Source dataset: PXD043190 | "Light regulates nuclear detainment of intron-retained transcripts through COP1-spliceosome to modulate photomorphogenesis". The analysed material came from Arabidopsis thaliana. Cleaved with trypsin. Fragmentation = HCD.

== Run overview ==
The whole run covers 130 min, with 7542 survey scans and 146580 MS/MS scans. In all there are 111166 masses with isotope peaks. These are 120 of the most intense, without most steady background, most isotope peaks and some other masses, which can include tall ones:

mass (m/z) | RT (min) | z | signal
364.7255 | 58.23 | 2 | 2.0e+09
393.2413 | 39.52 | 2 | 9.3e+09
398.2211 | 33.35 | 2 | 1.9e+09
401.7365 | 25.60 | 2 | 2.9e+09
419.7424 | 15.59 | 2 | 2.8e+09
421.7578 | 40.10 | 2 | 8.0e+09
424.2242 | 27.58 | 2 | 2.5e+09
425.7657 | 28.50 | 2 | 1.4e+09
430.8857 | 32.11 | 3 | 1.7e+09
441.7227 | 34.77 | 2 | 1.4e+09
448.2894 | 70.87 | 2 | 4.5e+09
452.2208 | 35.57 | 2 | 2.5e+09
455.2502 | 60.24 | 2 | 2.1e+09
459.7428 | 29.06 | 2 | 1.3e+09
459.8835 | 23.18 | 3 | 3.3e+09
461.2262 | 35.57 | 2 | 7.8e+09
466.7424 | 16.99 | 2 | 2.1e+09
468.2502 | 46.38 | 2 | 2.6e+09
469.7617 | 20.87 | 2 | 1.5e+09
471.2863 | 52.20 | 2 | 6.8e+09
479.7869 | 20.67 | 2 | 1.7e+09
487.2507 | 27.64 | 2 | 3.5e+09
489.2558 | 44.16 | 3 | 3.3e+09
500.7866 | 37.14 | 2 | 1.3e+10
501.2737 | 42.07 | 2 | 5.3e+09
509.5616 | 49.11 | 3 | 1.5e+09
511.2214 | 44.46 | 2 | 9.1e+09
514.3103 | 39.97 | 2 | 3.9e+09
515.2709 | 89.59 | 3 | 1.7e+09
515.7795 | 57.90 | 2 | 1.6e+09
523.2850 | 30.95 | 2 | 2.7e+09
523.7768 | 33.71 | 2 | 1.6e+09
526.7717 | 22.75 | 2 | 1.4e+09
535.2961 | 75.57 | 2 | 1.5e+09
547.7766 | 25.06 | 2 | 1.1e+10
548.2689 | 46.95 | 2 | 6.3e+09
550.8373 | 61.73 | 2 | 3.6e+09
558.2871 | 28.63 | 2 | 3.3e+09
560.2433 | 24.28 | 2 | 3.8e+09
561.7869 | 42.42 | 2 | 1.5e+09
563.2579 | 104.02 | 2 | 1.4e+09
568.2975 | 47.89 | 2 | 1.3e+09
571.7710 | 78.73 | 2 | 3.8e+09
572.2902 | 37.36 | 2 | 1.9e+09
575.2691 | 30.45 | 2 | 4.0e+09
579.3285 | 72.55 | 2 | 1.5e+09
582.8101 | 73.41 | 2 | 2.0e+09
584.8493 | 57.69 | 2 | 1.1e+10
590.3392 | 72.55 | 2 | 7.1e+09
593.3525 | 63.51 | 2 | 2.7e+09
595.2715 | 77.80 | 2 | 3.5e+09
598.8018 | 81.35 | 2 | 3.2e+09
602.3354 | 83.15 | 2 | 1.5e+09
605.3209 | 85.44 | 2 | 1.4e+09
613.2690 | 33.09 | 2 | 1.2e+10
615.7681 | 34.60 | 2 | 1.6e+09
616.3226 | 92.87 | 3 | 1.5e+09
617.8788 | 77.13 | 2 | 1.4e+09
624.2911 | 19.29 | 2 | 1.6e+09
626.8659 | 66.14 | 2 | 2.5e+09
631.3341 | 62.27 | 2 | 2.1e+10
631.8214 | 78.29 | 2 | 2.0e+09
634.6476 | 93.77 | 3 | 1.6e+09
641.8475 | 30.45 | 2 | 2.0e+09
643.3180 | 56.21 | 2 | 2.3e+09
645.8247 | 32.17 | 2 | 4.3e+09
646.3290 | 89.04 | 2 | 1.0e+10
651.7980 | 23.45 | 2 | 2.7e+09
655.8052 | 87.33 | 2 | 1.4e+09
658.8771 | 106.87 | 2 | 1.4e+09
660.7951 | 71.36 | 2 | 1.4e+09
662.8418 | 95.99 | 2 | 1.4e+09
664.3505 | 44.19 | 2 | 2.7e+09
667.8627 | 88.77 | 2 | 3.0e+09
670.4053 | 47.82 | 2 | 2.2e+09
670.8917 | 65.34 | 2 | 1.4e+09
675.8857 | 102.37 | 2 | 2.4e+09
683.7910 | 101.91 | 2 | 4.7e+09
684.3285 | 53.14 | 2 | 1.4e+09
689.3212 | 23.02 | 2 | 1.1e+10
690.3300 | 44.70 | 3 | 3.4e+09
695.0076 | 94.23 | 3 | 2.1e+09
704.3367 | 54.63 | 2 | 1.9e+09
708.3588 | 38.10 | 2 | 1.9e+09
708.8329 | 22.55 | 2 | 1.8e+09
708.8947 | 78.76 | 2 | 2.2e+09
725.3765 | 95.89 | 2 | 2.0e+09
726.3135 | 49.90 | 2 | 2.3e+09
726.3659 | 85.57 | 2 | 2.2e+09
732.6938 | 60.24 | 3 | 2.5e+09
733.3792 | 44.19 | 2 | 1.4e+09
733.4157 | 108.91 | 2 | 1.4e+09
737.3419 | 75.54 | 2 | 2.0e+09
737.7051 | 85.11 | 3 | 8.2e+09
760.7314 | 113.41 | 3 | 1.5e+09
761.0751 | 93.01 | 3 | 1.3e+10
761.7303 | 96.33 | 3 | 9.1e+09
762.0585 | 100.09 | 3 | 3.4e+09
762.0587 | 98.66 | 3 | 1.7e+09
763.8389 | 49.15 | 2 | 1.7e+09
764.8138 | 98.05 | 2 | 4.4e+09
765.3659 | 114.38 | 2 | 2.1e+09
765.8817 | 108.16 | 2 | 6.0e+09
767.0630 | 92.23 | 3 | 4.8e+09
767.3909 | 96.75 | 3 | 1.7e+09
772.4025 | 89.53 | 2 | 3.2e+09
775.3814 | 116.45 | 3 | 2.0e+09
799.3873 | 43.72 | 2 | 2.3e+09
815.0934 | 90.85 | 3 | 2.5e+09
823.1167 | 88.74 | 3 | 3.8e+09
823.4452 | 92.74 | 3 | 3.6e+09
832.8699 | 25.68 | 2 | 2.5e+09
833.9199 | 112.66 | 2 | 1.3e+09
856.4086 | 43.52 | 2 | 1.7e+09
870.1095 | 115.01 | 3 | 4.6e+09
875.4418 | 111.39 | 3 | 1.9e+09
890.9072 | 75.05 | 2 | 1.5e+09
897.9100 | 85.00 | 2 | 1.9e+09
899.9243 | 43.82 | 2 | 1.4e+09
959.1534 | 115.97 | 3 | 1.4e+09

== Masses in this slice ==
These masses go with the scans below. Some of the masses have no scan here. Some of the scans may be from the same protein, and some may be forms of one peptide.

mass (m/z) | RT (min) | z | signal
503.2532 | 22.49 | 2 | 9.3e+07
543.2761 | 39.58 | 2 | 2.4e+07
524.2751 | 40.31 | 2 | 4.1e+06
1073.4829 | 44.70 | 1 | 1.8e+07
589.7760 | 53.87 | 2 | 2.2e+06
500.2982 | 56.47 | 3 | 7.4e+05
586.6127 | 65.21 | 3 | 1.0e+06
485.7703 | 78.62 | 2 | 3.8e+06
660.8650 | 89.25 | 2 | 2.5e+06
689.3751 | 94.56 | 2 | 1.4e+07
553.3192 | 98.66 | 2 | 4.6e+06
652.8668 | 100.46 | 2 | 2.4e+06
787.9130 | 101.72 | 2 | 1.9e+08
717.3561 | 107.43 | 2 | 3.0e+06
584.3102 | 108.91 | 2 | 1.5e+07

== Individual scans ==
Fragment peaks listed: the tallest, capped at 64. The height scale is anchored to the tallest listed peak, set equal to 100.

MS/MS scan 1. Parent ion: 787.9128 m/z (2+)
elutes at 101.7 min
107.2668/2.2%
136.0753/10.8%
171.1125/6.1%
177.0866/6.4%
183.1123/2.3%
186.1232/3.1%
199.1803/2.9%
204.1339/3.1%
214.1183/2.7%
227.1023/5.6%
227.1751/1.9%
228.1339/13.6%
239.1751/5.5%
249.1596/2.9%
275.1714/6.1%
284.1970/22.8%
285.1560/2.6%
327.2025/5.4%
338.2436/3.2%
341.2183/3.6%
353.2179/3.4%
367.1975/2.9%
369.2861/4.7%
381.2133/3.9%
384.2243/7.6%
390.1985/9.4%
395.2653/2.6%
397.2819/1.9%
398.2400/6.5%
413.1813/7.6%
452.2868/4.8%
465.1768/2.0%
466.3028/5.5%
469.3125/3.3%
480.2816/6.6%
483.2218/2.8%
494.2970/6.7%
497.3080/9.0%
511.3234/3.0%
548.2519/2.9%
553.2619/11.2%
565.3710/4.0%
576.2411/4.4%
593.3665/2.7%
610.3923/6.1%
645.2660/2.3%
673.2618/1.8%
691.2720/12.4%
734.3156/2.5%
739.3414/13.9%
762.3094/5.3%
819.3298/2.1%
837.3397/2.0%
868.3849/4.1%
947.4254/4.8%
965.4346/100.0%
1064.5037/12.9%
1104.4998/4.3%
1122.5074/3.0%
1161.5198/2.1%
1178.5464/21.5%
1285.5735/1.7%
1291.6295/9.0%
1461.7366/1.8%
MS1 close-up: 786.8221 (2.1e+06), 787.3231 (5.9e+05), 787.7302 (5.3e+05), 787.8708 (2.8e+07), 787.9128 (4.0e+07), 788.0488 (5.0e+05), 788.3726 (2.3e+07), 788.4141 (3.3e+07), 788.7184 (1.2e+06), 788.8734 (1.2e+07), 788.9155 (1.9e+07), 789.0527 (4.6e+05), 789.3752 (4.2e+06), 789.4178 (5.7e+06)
Match: IGIINVPEWYDAGK (99%)
What each peak is: 965.4346 y8; 284.1970 b3; 1178.5464 y10; 739.3414 y6; 228.1339 int(IN); 1064.5037 y9; 691.2720 int(PEWYD); 553.2619 y5; 136.0753 imm Y; 390.1985 y4; 1291.6295 y11; 413.1813 int(PEW); 494.2970 b5-NH3; 398.2400 int(GIIN); 171.1125 b2; 275.1714 y3; 610.3923 b6; 227.1023 int(PE); 327.2025 int(INV); 762.3094 int(PEWYDA); 947.4254 y8-H2O; 369.2861 a4; 576.2411 int(PEWY); 868.3849 y7; 341.2183 int(IIN); 186.1232 y2-H2O; 204.1339 y2; 511.3234 b5; 199.1803 int(II-CO); 483.2218 y8(2+); 593.3665 b6-NH3; 214.1183 int(NV); 1161.5198 y10-NH3; 465.1768 int(WYD); 397.2819 b4; 227.1751 int(II); 1461.7366 y13

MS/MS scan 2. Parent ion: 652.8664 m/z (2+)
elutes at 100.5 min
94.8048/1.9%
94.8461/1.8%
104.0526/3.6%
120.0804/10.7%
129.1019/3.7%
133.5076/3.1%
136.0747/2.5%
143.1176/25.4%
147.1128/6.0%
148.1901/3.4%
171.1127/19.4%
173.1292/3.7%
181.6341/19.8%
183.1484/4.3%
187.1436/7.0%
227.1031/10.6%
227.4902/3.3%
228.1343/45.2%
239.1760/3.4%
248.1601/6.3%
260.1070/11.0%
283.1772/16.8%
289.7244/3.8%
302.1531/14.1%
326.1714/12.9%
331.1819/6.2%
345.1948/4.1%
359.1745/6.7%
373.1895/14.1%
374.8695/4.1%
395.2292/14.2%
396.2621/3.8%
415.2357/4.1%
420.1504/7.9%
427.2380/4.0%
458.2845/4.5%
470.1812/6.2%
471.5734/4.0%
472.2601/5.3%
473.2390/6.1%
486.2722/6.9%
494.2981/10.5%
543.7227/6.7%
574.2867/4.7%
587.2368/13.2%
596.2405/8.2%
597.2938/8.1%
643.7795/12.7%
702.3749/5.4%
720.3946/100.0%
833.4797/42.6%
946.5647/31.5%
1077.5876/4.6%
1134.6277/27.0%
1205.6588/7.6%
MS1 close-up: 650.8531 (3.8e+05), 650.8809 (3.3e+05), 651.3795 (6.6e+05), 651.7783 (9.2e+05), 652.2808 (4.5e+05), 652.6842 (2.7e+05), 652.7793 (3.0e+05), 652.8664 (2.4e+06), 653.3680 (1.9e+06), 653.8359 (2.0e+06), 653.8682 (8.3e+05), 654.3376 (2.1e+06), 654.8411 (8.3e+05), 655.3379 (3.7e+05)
Match: VAGMLLPEVFTK (99%)
What each peak is: 720.3946 y6; 228.1343 b3; 833.4797 y7; 946.5647 y8; 1134.6277 y10; 143.1176 a2; 171.1127 b2; 395.2292 y3; 302.1531 int(GML); 373.1895 int(AGML); 326.1714 int(PEV); 260.1070 int(AGM); 120.0804 imm F; 227.1031 int(PE); 494.2981 y4; 1205.6588 y11; 359.1745 b4; 248.1601 y2; 331.1819 a4; 473.2390 int(PEVF); 147.1128 y1; 702.3749 y6-H2O; 472.2601 b5; 574.2867 int(PEVFT); 415.2357 int(GMLL); 129.1019 y1-H2O; 104.0526 imm M

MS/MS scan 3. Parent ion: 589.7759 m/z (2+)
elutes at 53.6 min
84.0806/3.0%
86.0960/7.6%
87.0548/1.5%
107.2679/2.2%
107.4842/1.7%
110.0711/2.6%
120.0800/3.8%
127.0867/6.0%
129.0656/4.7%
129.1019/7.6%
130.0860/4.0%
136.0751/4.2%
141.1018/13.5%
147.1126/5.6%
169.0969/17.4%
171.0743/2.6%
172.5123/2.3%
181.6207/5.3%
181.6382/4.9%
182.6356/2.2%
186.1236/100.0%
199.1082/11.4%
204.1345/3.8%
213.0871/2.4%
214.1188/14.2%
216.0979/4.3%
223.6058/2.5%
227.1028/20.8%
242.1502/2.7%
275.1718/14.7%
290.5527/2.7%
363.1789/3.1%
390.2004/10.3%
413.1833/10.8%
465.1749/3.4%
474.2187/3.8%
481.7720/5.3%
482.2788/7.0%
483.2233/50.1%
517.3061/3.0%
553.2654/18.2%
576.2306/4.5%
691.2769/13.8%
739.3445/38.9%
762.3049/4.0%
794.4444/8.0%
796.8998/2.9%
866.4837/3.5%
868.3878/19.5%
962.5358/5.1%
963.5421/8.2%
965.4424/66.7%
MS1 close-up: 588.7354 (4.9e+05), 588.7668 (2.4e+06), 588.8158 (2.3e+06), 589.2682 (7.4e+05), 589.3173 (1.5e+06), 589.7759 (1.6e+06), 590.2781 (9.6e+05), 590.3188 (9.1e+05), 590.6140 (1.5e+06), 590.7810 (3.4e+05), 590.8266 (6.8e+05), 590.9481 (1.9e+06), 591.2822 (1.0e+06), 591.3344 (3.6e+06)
Compared with scan 1, this peptide measures about 396.27 Da lighter. Recurring here: scan 1's y2, y3, y4, y5, y6, y7, y8 and y8(2+). Shifted by that mass: scan 1's b6 to 214.1188 (b2 here).
Match: NVPEWYDAGK (99%)
What each peak is: 186.1236 a2; 965.4424 y8; 483.2233 y8(2+); 739.3445 y6; 227.1028 int(PE); 868.3878 y7; 553.2654 y5; 275.1718 y3; 214.1188 b2; 691.2769 int(PEWYD); 199.1082 int(PE-CO); 413.1833 int(PEW); 390.2004 y4; 129.1019 y1-H2O; 147.1126 y1; 129.0656 int(AG); 136.0751 imm Y; 130.0860 y1-NH3; 474.2187 y8-H2O(2+); 204.1345 y2; 84.0806 imm K-NH3; 87.0548 a1

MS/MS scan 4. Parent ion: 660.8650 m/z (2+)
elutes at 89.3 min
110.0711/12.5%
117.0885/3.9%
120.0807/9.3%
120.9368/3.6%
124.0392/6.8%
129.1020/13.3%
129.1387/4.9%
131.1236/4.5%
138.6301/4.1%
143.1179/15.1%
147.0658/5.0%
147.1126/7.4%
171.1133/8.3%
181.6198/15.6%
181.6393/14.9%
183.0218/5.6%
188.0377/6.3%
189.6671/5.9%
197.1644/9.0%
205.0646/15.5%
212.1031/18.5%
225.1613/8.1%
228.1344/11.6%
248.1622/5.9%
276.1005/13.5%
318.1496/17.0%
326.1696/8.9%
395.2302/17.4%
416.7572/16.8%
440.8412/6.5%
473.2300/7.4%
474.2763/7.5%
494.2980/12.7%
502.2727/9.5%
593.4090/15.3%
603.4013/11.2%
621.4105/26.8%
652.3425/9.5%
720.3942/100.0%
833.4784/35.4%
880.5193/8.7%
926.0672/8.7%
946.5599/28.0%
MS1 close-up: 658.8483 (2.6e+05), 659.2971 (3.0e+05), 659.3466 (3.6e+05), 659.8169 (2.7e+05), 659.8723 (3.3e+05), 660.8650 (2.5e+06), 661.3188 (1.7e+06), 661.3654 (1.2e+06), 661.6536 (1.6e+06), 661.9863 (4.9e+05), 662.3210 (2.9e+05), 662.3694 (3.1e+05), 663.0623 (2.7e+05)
Relative to scan 2, the neutral mass is about 16.00 Da heavier. Recurring here: that scan's b3, y1, y2, y3, y4, y6, y7 and y8.
Match: VAGM(ox)LLPEVFTK (99%)
What each peak is: 720.3942 y6; 833.4784 y7; 946.5599 y8; 395.2302 y3; 318.1496 int(GM(ox)L); 205.0646 int(GM(ox)); 143.1179 a2; 276.1005 int(AGM(ox)); 129.1020 y1-H2O; 494.2980 y4; 228.1344 b3; 120.0807 imm F; 326.1696 int(PEV); 171.1133 b2; 147.1126 y1; 248.1622 y2

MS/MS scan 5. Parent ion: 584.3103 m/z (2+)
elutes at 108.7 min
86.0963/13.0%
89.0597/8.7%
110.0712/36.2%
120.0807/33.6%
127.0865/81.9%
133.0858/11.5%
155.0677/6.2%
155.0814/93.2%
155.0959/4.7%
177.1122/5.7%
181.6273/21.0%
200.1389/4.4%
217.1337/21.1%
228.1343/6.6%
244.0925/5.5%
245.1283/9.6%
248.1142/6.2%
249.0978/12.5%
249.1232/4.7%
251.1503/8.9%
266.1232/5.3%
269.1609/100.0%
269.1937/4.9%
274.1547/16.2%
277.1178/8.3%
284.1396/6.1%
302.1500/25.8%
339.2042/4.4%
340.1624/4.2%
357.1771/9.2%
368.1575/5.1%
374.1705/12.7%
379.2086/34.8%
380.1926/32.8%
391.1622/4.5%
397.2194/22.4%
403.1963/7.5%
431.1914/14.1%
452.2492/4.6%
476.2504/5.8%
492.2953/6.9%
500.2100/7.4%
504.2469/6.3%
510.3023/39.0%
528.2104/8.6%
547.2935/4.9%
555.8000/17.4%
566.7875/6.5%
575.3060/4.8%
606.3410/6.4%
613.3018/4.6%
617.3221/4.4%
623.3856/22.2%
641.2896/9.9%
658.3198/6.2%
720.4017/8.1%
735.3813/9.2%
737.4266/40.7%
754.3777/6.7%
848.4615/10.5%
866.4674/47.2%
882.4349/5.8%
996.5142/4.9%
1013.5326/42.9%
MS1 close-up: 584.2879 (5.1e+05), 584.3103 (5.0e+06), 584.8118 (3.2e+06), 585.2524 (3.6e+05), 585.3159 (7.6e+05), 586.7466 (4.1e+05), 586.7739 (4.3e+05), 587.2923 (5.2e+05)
Match: GPFENLLQHL (99%)
What each peak is: 269.1609 y2; 155.0814 b2; 127.0865 a2; 866.4674 y7; 1013.5326 y8; 737.4266 y6; 510.3023 y4; 110.0712 imm H; 379.2086 y3-H2O; 120.0807 imm F; 380.1926 y3-NH3; 302.1500 b3; 397.2194 y3; 623.3856 y5; 217.1337 int(PF-CO); 555.8000 y9(2+); 274.1547 a3; 431.1914 b4; 86.0963 imm L/I; 374.1705 int(PFE); 848.4615 y7-H2O; 641.2896 b6-NH3; 245.1283 int(PF); 357.1771 int(ENL); 251.1503 y2-H2O; 528.2104 b5-NH3; 277.1178 int(FE); 720.4017 y6-NH3; 403.1963 a4; 492.2953 y4-H2O; 754.3777 b7-NH3; 228.1343 int(NL); 504.2469 int(FENL); 658.3198 b6; 284.1396 b3-H2O; 882.4349 b8-NH3; 244.0925 int(EN); 266.1232 int(QH); 996.5142 y8-NH3; 547.2935 y9-NH3(2+); 575.3060 p-H2O(2+); 249.1232 int(FE-CO); 391.1622 int(FEN); 200.1389 int(NL-CO)

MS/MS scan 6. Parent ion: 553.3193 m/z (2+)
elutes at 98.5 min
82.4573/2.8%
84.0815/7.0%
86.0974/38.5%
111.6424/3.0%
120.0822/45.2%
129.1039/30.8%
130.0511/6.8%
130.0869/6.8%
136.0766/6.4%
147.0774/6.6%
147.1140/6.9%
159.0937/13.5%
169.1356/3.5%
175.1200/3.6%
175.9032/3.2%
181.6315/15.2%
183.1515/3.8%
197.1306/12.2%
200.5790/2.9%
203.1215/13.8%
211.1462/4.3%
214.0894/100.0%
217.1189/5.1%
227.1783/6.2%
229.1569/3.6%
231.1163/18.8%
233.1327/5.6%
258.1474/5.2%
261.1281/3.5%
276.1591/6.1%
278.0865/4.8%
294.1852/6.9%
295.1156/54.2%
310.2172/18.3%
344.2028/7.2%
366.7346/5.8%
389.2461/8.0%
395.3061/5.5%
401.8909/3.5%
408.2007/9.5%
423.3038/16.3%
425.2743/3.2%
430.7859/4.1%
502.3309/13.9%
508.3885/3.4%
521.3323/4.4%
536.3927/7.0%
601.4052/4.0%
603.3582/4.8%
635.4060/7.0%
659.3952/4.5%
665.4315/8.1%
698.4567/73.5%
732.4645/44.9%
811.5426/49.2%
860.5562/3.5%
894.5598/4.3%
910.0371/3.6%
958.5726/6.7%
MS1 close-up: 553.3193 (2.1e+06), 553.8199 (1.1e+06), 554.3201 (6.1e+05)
Match: FM(ox)LPVLLEK (99%)
What each peak is: 698.4567 y6; 295.1156 b2; 811.5426 y7; 120.0822 imm F; 86.0974 imm L/I; 129.1039 y1-H2O; 231.1163 b2-CH4SO; 310.2172 int(LPV); 423.3038 int(LPVL); 502.3309 y4; 197.1306 int(PV); 408.2007 b3; 389.2461 y3; 344.2028 b3-CH4SO; 84.0815 imm K-NH3; 147.1140 y1; 130.0869 y1-NH3; 958.5726 y8; 227.1783 int(LL); 276.1591 y2; 258.1474 y2-H2O; 521.3323 p-CH4SO(2+); 211.1462 int(LP); 601.4052 y5; 183.1515 int(LP-CO); 169.1356 int(PV-CO); 261.1281 int(M(ox)L)

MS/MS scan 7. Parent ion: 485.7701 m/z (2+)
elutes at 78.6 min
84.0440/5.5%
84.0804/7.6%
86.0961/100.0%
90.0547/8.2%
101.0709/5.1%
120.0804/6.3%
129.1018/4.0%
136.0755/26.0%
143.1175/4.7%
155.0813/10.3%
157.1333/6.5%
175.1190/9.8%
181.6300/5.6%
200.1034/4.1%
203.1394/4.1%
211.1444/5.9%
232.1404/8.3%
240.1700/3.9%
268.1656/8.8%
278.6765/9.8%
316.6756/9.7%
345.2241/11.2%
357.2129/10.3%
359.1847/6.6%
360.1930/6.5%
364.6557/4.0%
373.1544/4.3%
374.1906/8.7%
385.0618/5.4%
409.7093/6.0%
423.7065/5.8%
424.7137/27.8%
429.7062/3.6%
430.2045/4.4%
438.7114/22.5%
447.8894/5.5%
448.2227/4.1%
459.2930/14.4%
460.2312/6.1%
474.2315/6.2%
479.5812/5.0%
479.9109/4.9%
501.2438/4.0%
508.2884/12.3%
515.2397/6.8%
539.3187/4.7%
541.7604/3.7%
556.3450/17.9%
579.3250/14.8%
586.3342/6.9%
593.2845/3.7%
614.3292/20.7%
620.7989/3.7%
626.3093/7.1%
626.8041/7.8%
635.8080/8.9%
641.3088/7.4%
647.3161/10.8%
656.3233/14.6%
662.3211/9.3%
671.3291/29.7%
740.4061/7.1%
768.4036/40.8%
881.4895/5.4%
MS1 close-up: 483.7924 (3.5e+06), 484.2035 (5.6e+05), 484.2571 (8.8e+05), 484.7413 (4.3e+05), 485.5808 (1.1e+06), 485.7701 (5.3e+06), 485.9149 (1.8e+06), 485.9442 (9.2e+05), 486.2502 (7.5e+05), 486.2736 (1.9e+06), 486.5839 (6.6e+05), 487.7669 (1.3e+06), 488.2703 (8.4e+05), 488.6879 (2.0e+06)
Match: KGEWLPGLA (95%)
What each peak is: 86.0961 imm L/I; 768.4036 b7; 614.3292 b5; 357.2129 y4; 268.1656 int(LPG); 90.0547 y1; 84.0804 imm K-NH3; 740.4061 a7; 586.3342 a5; 84.0440 imm E-H2O; 881.4895 b8; 203.1394 y2; 501.2438 b4

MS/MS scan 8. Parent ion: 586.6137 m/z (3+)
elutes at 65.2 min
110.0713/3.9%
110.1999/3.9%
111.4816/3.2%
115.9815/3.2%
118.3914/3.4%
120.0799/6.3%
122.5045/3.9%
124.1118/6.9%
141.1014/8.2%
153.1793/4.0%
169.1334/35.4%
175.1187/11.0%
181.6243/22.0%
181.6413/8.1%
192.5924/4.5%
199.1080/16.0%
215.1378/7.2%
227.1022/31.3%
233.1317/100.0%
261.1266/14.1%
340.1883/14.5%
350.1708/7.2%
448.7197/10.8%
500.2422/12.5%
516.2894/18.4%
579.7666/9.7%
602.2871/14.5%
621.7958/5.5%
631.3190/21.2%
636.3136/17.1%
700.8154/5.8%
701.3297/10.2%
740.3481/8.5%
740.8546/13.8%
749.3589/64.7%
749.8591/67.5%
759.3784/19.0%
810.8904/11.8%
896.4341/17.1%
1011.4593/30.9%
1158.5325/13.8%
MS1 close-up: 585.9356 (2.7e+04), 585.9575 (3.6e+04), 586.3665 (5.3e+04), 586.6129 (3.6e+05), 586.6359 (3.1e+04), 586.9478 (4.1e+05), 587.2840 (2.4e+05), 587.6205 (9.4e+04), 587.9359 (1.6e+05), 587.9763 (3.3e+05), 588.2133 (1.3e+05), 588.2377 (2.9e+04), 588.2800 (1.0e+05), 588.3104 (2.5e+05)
Match: M(ox)LPELFDHQDQNVR (99%)
What each peak is: 233.1317 a2; 749.8591 y12(2+) isotope; 749.3589 y12(2+); 227.1022 int(PE); 1011.4593 y8; 631.3190 y5; 759.3784 y6; 516.2894 y4; 896.4341 y7; 636.3136 y10(2+); 199.1080 int(PE-CO); 340.1883 int(LPE); 602.2871 int(PELFD); 261.1266 b2; 1158.5325 y9; 740.8546 y12-NH3(2+); 500.2422 b8(2+); 175.1187 y1; 448.7197 y7(2+); 579.7666 y9(2+); 740.3481 y12-H2O(2+); 120.0799 imm F; 110.0713 imm H

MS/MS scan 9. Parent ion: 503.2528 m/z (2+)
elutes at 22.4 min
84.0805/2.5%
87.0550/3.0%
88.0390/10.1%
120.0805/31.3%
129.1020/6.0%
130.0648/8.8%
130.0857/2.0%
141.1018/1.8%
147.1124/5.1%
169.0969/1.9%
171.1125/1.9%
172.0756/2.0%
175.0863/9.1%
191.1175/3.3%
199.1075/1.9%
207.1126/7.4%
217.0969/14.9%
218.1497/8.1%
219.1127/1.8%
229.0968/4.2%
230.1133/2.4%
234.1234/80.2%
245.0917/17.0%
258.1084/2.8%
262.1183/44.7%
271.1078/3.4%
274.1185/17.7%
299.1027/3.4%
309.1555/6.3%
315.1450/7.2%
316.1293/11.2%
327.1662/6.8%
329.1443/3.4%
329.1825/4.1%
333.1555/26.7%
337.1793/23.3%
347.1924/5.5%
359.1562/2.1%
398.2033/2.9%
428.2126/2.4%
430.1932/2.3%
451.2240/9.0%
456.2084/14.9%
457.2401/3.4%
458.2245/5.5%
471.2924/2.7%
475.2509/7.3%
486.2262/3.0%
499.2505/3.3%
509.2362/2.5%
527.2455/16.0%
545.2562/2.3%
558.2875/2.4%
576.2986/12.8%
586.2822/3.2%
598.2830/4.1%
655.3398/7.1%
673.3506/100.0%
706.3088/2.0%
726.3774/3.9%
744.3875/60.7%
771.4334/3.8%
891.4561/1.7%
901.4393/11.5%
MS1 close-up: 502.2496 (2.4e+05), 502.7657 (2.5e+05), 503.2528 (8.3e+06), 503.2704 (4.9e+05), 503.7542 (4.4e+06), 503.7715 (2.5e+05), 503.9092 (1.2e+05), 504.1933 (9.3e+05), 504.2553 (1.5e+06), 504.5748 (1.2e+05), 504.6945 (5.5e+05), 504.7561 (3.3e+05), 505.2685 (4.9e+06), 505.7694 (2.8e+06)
Match: NFAPTQEAK (99%)
What each peak is: 673.3506 y6; 234.1234 a2; 744.3875 y7; 262.1183 b2; 120.0805 imm F; 333.1555 b3; 337.1793 y6(2+); 245.0917 b2-NH3; 527.2455 int(PTQEA); 456.2084 int(PTQE); 576.2986 y5; 316.1293 b3-NH3; 218.1497 y2; 475.2509 y4; 315.1450 b3-H2O; 655.3398 y6-H2O; 327.1662 int(PTQ); 309.1555 int(PTQ-H2O); 129.1020 y1-H2O; 458.2245 y4-NH3; 347.1924 y3; 147.1124 y1; 329.1825 y3-H2O; 726.3774 y7-H2O; 329.1443 int(QEA); 457.2401 y4-H2O; 191.1175 int(FA-CO); 87.0550 a1; 398.2033 int(APTQ); 258.1084 int(QE); 84.0805 imm K-NH3; 558.2875 y5-H2O; 230.1133 int(TQ); 430.1932 int(TQEA); 359.1562 int(TQE); 130.0857 y1-NH3; 171.1125 int(PT-CO); 169.0969 int(AP); 199.1075 int(PT); 141.1018 int(AP-CO); 219.1127 int(FA); 891.4561 y8

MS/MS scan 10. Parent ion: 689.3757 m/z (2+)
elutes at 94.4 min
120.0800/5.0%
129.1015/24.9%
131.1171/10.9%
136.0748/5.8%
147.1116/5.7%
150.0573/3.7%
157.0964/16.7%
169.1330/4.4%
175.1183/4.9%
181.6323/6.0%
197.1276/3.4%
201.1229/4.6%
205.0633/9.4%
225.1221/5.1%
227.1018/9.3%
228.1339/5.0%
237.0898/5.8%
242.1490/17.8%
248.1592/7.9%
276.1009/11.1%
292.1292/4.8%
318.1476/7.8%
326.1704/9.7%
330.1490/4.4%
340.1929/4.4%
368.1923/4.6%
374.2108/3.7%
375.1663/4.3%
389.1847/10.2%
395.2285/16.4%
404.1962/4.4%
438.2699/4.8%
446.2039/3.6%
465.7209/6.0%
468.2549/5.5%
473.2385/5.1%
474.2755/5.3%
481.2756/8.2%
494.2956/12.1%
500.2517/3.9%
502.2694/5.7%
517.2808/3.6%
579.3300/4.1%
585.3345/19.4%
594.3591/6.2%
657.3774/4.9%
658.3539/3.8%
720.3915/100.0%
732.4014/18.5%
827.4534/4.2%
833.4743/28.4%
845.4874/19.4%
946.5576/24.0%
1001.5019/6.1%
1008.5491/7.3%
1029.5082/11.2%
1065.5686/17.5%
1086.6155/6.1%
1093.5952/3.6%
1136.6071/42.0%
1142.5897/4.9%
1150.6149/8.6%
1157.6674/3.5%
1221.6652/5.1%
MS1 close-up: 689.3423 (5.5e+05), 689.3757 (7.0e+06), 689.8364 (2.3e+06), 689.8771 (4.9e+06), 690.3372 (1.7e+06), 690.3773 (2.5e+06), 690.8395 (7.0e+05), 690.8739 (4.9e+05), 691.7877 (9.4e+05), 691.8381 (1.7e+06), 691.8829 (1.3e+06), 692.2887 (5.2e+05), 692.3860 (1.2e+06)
Against scan 4, the neutral mass is about 57.02 Da heavier. Recurring here: that scan's y1, y2, y3, y4, y6, y7 and y8. Moved by the same mass: that scan's b2 to 228.1339 (b3 here).
Match: GVAGM(ox)LLPEVFTK (99%)
What each peak is: 720.3915 y6; 833.4743 y7; 129.1015 a2; 946.5576 y8; 157.0964 b2; 395.2285 y3; 494.2956 y4; 276.1009 int(AGM(ox)); 389.1847 int(AGM(ox)L); 326.1704 int(PEV); 205.0633 int(GM(ox)); 227.1018 int(PE); 1150.6149 y10; 481.2756 b6-CH4SO; 248.1592 y2; 318.1476 int(GM(ox)L); 594.3591 b7-CH4SO; 1086.6155 y10-CH4SO; 147.1116 y1; 473.2385 int(PEVF); 1221.6652 y11; 120.0800 imm F; 228.1339 b3; 657.3774 p-CH4SO(2+); 368.1923 b5-CH4SO; 375.1663 int(VAGM(ox)); 658.3539 b7; 374.2108 int(M(ox)LL); 1093.5952 y9

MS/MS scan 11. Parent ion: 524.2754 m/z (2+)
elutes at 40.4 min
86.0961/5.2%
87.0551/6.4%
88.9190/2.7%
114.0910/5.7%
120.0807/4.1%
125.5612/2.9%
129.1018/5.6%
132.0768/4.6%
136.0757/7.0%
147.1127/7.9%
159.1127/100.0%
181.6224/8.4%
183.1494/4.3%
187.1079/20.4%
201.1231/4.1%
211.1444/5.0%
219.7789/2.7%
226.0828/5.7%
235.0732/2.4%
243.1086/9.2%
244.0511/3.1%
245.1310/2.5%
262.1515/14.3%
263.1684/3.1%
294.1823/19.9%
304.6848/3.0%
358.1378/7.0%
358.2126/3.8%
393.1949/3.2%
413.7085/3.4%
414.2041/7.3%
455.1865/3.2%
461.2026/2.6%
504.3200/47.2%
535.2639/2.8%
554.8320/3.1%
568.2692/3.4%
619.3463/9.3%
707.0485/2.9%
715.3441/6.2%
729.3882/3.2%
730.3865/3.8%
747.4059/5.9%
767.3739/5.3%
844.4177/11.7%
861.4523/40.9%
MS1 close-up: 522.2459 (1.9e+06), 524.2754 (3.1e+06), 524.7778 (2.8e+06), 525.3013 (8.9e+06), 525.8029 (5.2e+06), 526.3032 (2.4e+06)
Match: SVNQDPIFK (99%)
What each peak is: 159.1127 a2; 504.3200 y4; 861.4523 y7; 187.1079 b2; 294.1823 y2; 844.4177 y7-NH3; 619.3463 y5; 243.1086 int(NQ); 147.1127 y1; 358.1378 int(NQD); 87.0551 imm N; 747.4059 y6; 129.1018 y1-H2O; 86.0961 imm L/I; 211.1444 int(PI); 183.1494 int(PI-CO); 120.0807 imm F; 358.2126 int(PIF); 730.3865 y6-NH3; 455.1865 int(NQDP); 729.3882 y6-H2O

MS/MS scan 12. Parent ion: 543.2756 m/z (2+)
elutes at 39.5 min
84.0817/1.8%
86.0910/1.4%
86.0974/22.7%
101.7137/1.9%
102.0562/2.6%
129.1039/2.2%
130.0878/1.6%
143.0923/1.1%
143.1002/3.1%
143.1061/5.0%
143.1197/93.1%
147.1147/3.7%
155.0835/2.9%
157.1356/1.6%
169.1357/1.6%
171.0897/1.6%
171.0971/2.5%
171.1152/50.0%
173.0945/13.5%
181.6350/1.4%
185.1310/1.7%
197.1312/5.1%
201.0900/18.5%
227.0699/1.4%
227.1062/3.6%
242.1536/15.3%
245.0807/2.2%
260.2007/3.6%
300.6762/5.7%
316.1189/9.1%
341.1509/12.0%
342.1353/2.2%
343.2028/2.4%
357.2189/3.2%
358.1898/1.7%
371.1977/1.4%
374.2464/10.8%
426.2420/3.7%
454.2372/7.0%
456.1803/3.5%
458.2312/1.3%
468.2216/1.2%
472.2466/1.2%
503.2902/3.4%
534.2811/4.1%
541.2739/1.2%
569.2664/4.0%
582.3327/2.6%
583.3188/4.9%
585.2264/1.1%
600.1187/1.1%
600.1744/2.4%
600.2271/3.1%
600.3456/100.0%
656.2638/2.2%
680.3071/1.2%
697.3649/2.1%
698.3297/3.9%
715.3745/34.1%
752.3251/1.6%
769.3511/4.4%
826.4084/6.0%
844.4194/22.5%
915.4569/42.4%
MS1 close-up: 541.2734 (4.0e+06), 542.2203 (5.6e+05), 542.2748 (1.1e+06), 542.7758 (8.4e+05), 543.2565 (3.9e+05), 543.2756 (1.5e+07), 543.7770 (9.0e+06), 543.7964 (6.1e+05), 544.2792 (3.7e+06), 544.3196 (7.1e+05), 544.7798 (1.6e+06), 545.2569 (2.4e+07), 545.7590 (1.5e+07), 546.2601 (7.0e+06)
Match: GLAEDPENLK (99%)
What each peak is: 600.3456 y5; 143.1197 a2; 171.1152 b2; 915.4569 y8; 715.3745 y6; 86.0974 imm L/I; 844.4194 y7; 201.0900 int(AE); 242.1536 b3; 173.0945 int(AE-CO); 341.1509 int(PEN); 374.2464 y3; 316.1189 int(AED); 454.2372 int(PENL); 826.4084 y7-H2O; 300.6762 y5(2+); 583.3188 y5-NH3; 534.2811 p-H2O(2+); 147.1147 y1; 227.1062 int(PE); 260.2007 y2; 456.1803 int(DPEN); 503.2902 y4; 357.2189 y3-NH3; 582.3327 y5-H2O; 102.0562 imm E; 343.2028 a4; 342.1353 int(EDP); 129.1039 y1-H2O; 245.0807 int(ED); 697.3649 y6-H2O; 84.0817 imm K-NH3; 185.1310 int(LA); 358.1898 y6(2+); 130.0878 y1-NH3; 157.1356 int(LA-CO); 371.1977 b4; 227.0699 int(ED-H2O); 458.2312 y8(2+)

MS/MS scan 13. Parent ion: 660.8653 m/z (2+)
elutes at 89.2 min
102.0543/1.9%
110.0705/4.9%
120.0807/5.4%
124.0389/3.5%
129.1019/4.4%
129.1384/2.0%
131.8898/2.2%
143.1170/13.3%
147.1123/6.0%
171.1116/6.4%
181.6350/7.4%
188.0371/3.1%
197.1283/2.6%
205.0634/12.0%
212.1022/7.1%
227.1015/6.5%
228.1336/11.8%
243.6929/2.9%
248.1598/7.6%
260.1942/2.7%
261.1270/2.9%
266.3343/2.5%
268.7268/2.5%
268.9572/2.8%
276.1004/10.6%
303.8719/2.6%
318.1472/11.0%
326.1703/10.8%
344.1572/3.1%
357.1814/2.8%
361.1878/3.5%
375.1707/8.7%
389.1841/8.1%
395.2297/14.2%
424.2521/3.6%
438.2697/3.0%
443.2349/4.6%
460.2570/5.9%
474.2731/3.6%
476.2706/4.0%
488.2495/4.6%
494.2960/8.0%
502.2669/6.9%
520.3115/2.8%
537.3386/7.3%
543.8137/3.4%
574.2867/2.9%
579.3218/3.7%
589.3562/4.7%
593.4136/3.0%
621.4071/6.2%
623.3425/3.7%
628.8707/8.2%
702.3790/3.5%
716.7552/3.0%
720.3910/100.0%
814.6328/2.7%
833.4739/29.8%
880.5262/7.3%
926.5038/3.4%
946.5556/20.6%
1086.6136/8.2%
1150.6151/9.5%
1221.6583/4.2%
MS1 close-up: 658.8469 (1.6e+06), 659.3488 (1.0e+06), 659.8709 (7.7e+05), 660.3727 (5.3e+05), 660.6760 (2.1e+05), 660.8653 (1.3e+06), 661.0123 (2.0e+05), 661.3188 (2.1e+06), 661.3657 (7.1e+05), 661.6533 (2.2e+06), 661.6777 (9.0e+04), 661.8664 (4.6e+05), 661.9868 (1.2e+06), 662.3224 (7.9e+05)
The same precursor as scan 4 and at about the same time. Recurring here: scan 4's b3, y1, y2, y3, y4, y6, y7 and y8.
Match: VAGM(ox)LLPEVFTK (99%)
What each peak is: 720.3910 y6; 833.4739 y7; 946.5556 y8; 395.2297 y3; 143.1170 a2; 205.0634 int(GM(ox)); 228.1336 b3; 318.1472 int(GM(ox)L); 326.1703 int(PEV); 276.1004 int(AGM(ox)); 1150.6151 y10; 375.1707 b4; 1086.6136 y10-CH4SO; 389.1841 int(AGM(ox)L); 494.2960 y4; 248.1598 y2; 537.3386 b6-CH4SO; 227.1015 int(PE); 171.1116 b2; 147.1123 y1; 460.2570 a5; 120.0807 imm F; 488.2495 b5; 129.1019 y1-H2O; 1221.6583 y11; 623.3425 y5; 424.2521 b5-CH4SO; 702.3790 y6-H2O; 926.5038 b9; 261.1270 int(M(ox)L); 574.2867 int(PEVFT); 102.0543 imm E

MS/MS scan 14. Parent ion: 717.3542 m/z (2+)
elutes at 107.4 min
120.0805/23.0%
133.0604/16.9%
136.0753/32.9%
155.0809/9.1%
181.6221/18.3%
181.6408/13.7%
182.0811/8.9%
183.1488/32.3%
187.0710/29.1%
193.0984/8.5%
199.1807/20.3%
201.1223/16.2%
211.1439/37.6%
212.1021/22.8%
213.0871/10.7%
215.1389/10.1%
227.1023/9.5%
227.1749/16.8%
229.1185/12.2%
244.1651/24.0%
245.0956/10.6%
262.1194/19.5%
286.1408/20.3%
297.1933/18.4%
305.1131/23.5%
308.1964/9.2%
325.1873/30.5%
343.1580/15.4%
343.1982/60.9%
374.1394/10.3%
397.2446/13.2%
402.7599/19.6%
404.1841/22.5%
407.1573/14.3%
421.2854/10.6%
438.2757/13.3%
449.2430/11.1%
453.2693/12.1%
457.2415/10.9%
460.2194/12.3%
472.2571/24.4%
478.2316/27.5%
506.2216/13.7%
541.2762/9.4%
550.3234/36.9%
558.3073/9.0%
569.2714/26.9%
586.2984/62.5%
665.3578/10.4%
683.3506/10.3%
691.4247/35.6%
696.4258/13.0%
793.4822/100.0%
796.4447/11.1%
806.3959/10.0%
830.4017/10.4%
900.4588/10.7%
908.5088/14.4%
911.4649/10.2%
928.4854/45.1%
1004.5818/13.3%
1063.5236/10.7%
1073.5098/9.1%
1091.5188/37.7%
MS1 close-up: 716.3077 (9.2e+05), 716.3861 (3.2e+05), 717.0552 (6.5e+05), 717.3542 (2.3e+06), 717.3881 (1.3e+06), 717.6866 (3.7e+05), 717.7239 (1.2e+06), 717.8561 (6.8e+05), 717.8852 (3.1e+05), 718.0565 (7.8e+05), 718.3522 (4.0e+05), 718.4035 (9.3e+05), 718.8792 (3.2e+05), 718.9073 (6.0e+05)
Match: GEVGYPGGIFNPLN (99%)
What each peak is: 586.2984 int(PGGIFN); 343.1982 y3; 928.4854 y9; 1091.5188 b11; 136.0753 imm Y; 325.1873 y3-H2O; 187.0710 b2; 478.2316 a5; 472.2571 int(IFNP); 120.0805 imm F; 212.1021 int(PGG); 286.1408 b3; 133.0604 y1; 343.1580 b4; 506.2216 b5; 229.1185 y2-NH3; 457.2415 y4; 1063.5236 a11; 830.4017 b9; 911.4649 y9-NH3; 1073.5098 b11-H2O

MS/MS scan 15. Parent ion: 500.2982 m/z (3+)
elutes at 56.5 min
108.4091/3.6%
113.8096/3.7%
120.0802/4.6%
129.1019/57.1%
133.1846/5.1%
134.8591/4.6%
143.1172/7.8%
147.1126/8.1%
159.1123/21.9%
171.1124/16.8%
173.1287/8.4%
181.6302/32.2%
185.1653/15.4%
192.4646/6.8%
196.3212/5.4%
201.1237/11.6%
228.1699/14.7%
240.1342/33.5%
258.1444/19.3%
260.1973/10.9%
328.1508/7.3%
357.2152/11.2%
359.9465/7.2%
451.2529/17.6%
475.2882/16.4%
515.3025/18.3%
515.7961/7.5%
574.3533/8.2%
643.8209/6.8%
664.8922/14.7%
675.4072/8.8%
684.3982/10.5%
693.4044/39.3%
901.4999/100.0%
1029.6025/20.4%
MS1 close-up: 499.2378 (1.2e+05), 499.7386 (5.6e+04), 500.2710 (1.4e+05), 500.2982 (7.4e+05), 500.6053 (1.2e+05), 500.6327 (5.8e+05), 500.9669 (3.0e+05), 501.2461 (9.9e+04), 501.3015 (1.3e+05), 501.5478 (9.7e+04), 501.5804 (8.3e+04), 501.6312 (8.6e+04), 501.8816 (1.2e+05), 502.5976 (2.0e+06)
Match: LGSLVKPETVSQLK (99%)
What each peak is: 901.4999 y8; 129.1019 y1-H2O; 693.4044 y13(2+); 240.1342 b3-H2O; 1029.6025 y9; 258.1444 b3; 515.3025 y9(2+); 451.2529 y8(2+); 171.1124 b2; 475.2882 y4; 664.8922 y12(2+); 228.1699 int(VK); 201.1237 int(SL); 357.2152 int(GSLV); 260.1973 y2; 684.3982 y13-H2O(2+); 675.4072 y6; 173.1287 int(SL-CO); 574.3533 y5; 147.1126 y1; 143.1172 a2; 328.1508 int(PET)

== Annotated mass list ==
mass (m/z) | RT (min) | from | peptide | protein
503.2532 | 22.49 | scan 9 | NFAPTQEAK | LHCA4
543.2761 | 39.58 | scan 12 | GLAEDPENLK | LHCA4
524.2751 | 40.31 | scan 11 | SVNQDPIFK | LHCA4
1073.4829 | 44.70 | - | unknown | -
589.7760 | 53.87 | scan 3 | NVPEWYDAGK | LHCA4
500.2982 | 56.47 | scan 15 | LGSLVKPETVSQLK | MOR1
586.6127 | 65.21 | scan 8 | M(ox)LPELFDHQDQNVR | MOR1
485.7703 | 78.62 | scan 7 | KGEWLPGLA | LHCA4
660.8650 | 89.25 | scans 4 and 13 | VAGM(ox)LLPEVFTK | LHCA4
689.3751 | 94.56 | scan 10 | GVAGM(ox)LLPEVFTK | LHCA4
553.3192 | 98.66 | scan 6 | FM(ox)LPVLLEK | MOR1
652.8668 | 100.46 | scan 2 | VAGMLLPEVFTK | LHCA4
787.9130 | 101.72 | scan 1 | IGIINVPEWYDAGK | LHCA4
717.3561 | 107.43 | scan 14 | GEVGYPGGIFNPLN | LHCA4
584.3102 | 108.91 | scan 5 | GPFENLLQHL | LHCA4

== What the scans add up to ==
- Scans 1, 2, 3, 4, 5, 7, 9, 10, 11, 12, 13 and 14: 10 peptides of Chlorophyll a-b binding protein 4, chloroplastic (LHCA4, P27521). These scans cover residues 54-62, 81-90, 106-132, 166-174, 181-202 and 229-238 of its 251 residues.
- Scans 6, 8 and 15: 3 peptides of Protein MOR1 (MOR1, Q94FN2). These scans cover residues 173-186, 367-375 and 599-612 of its 1978 residues.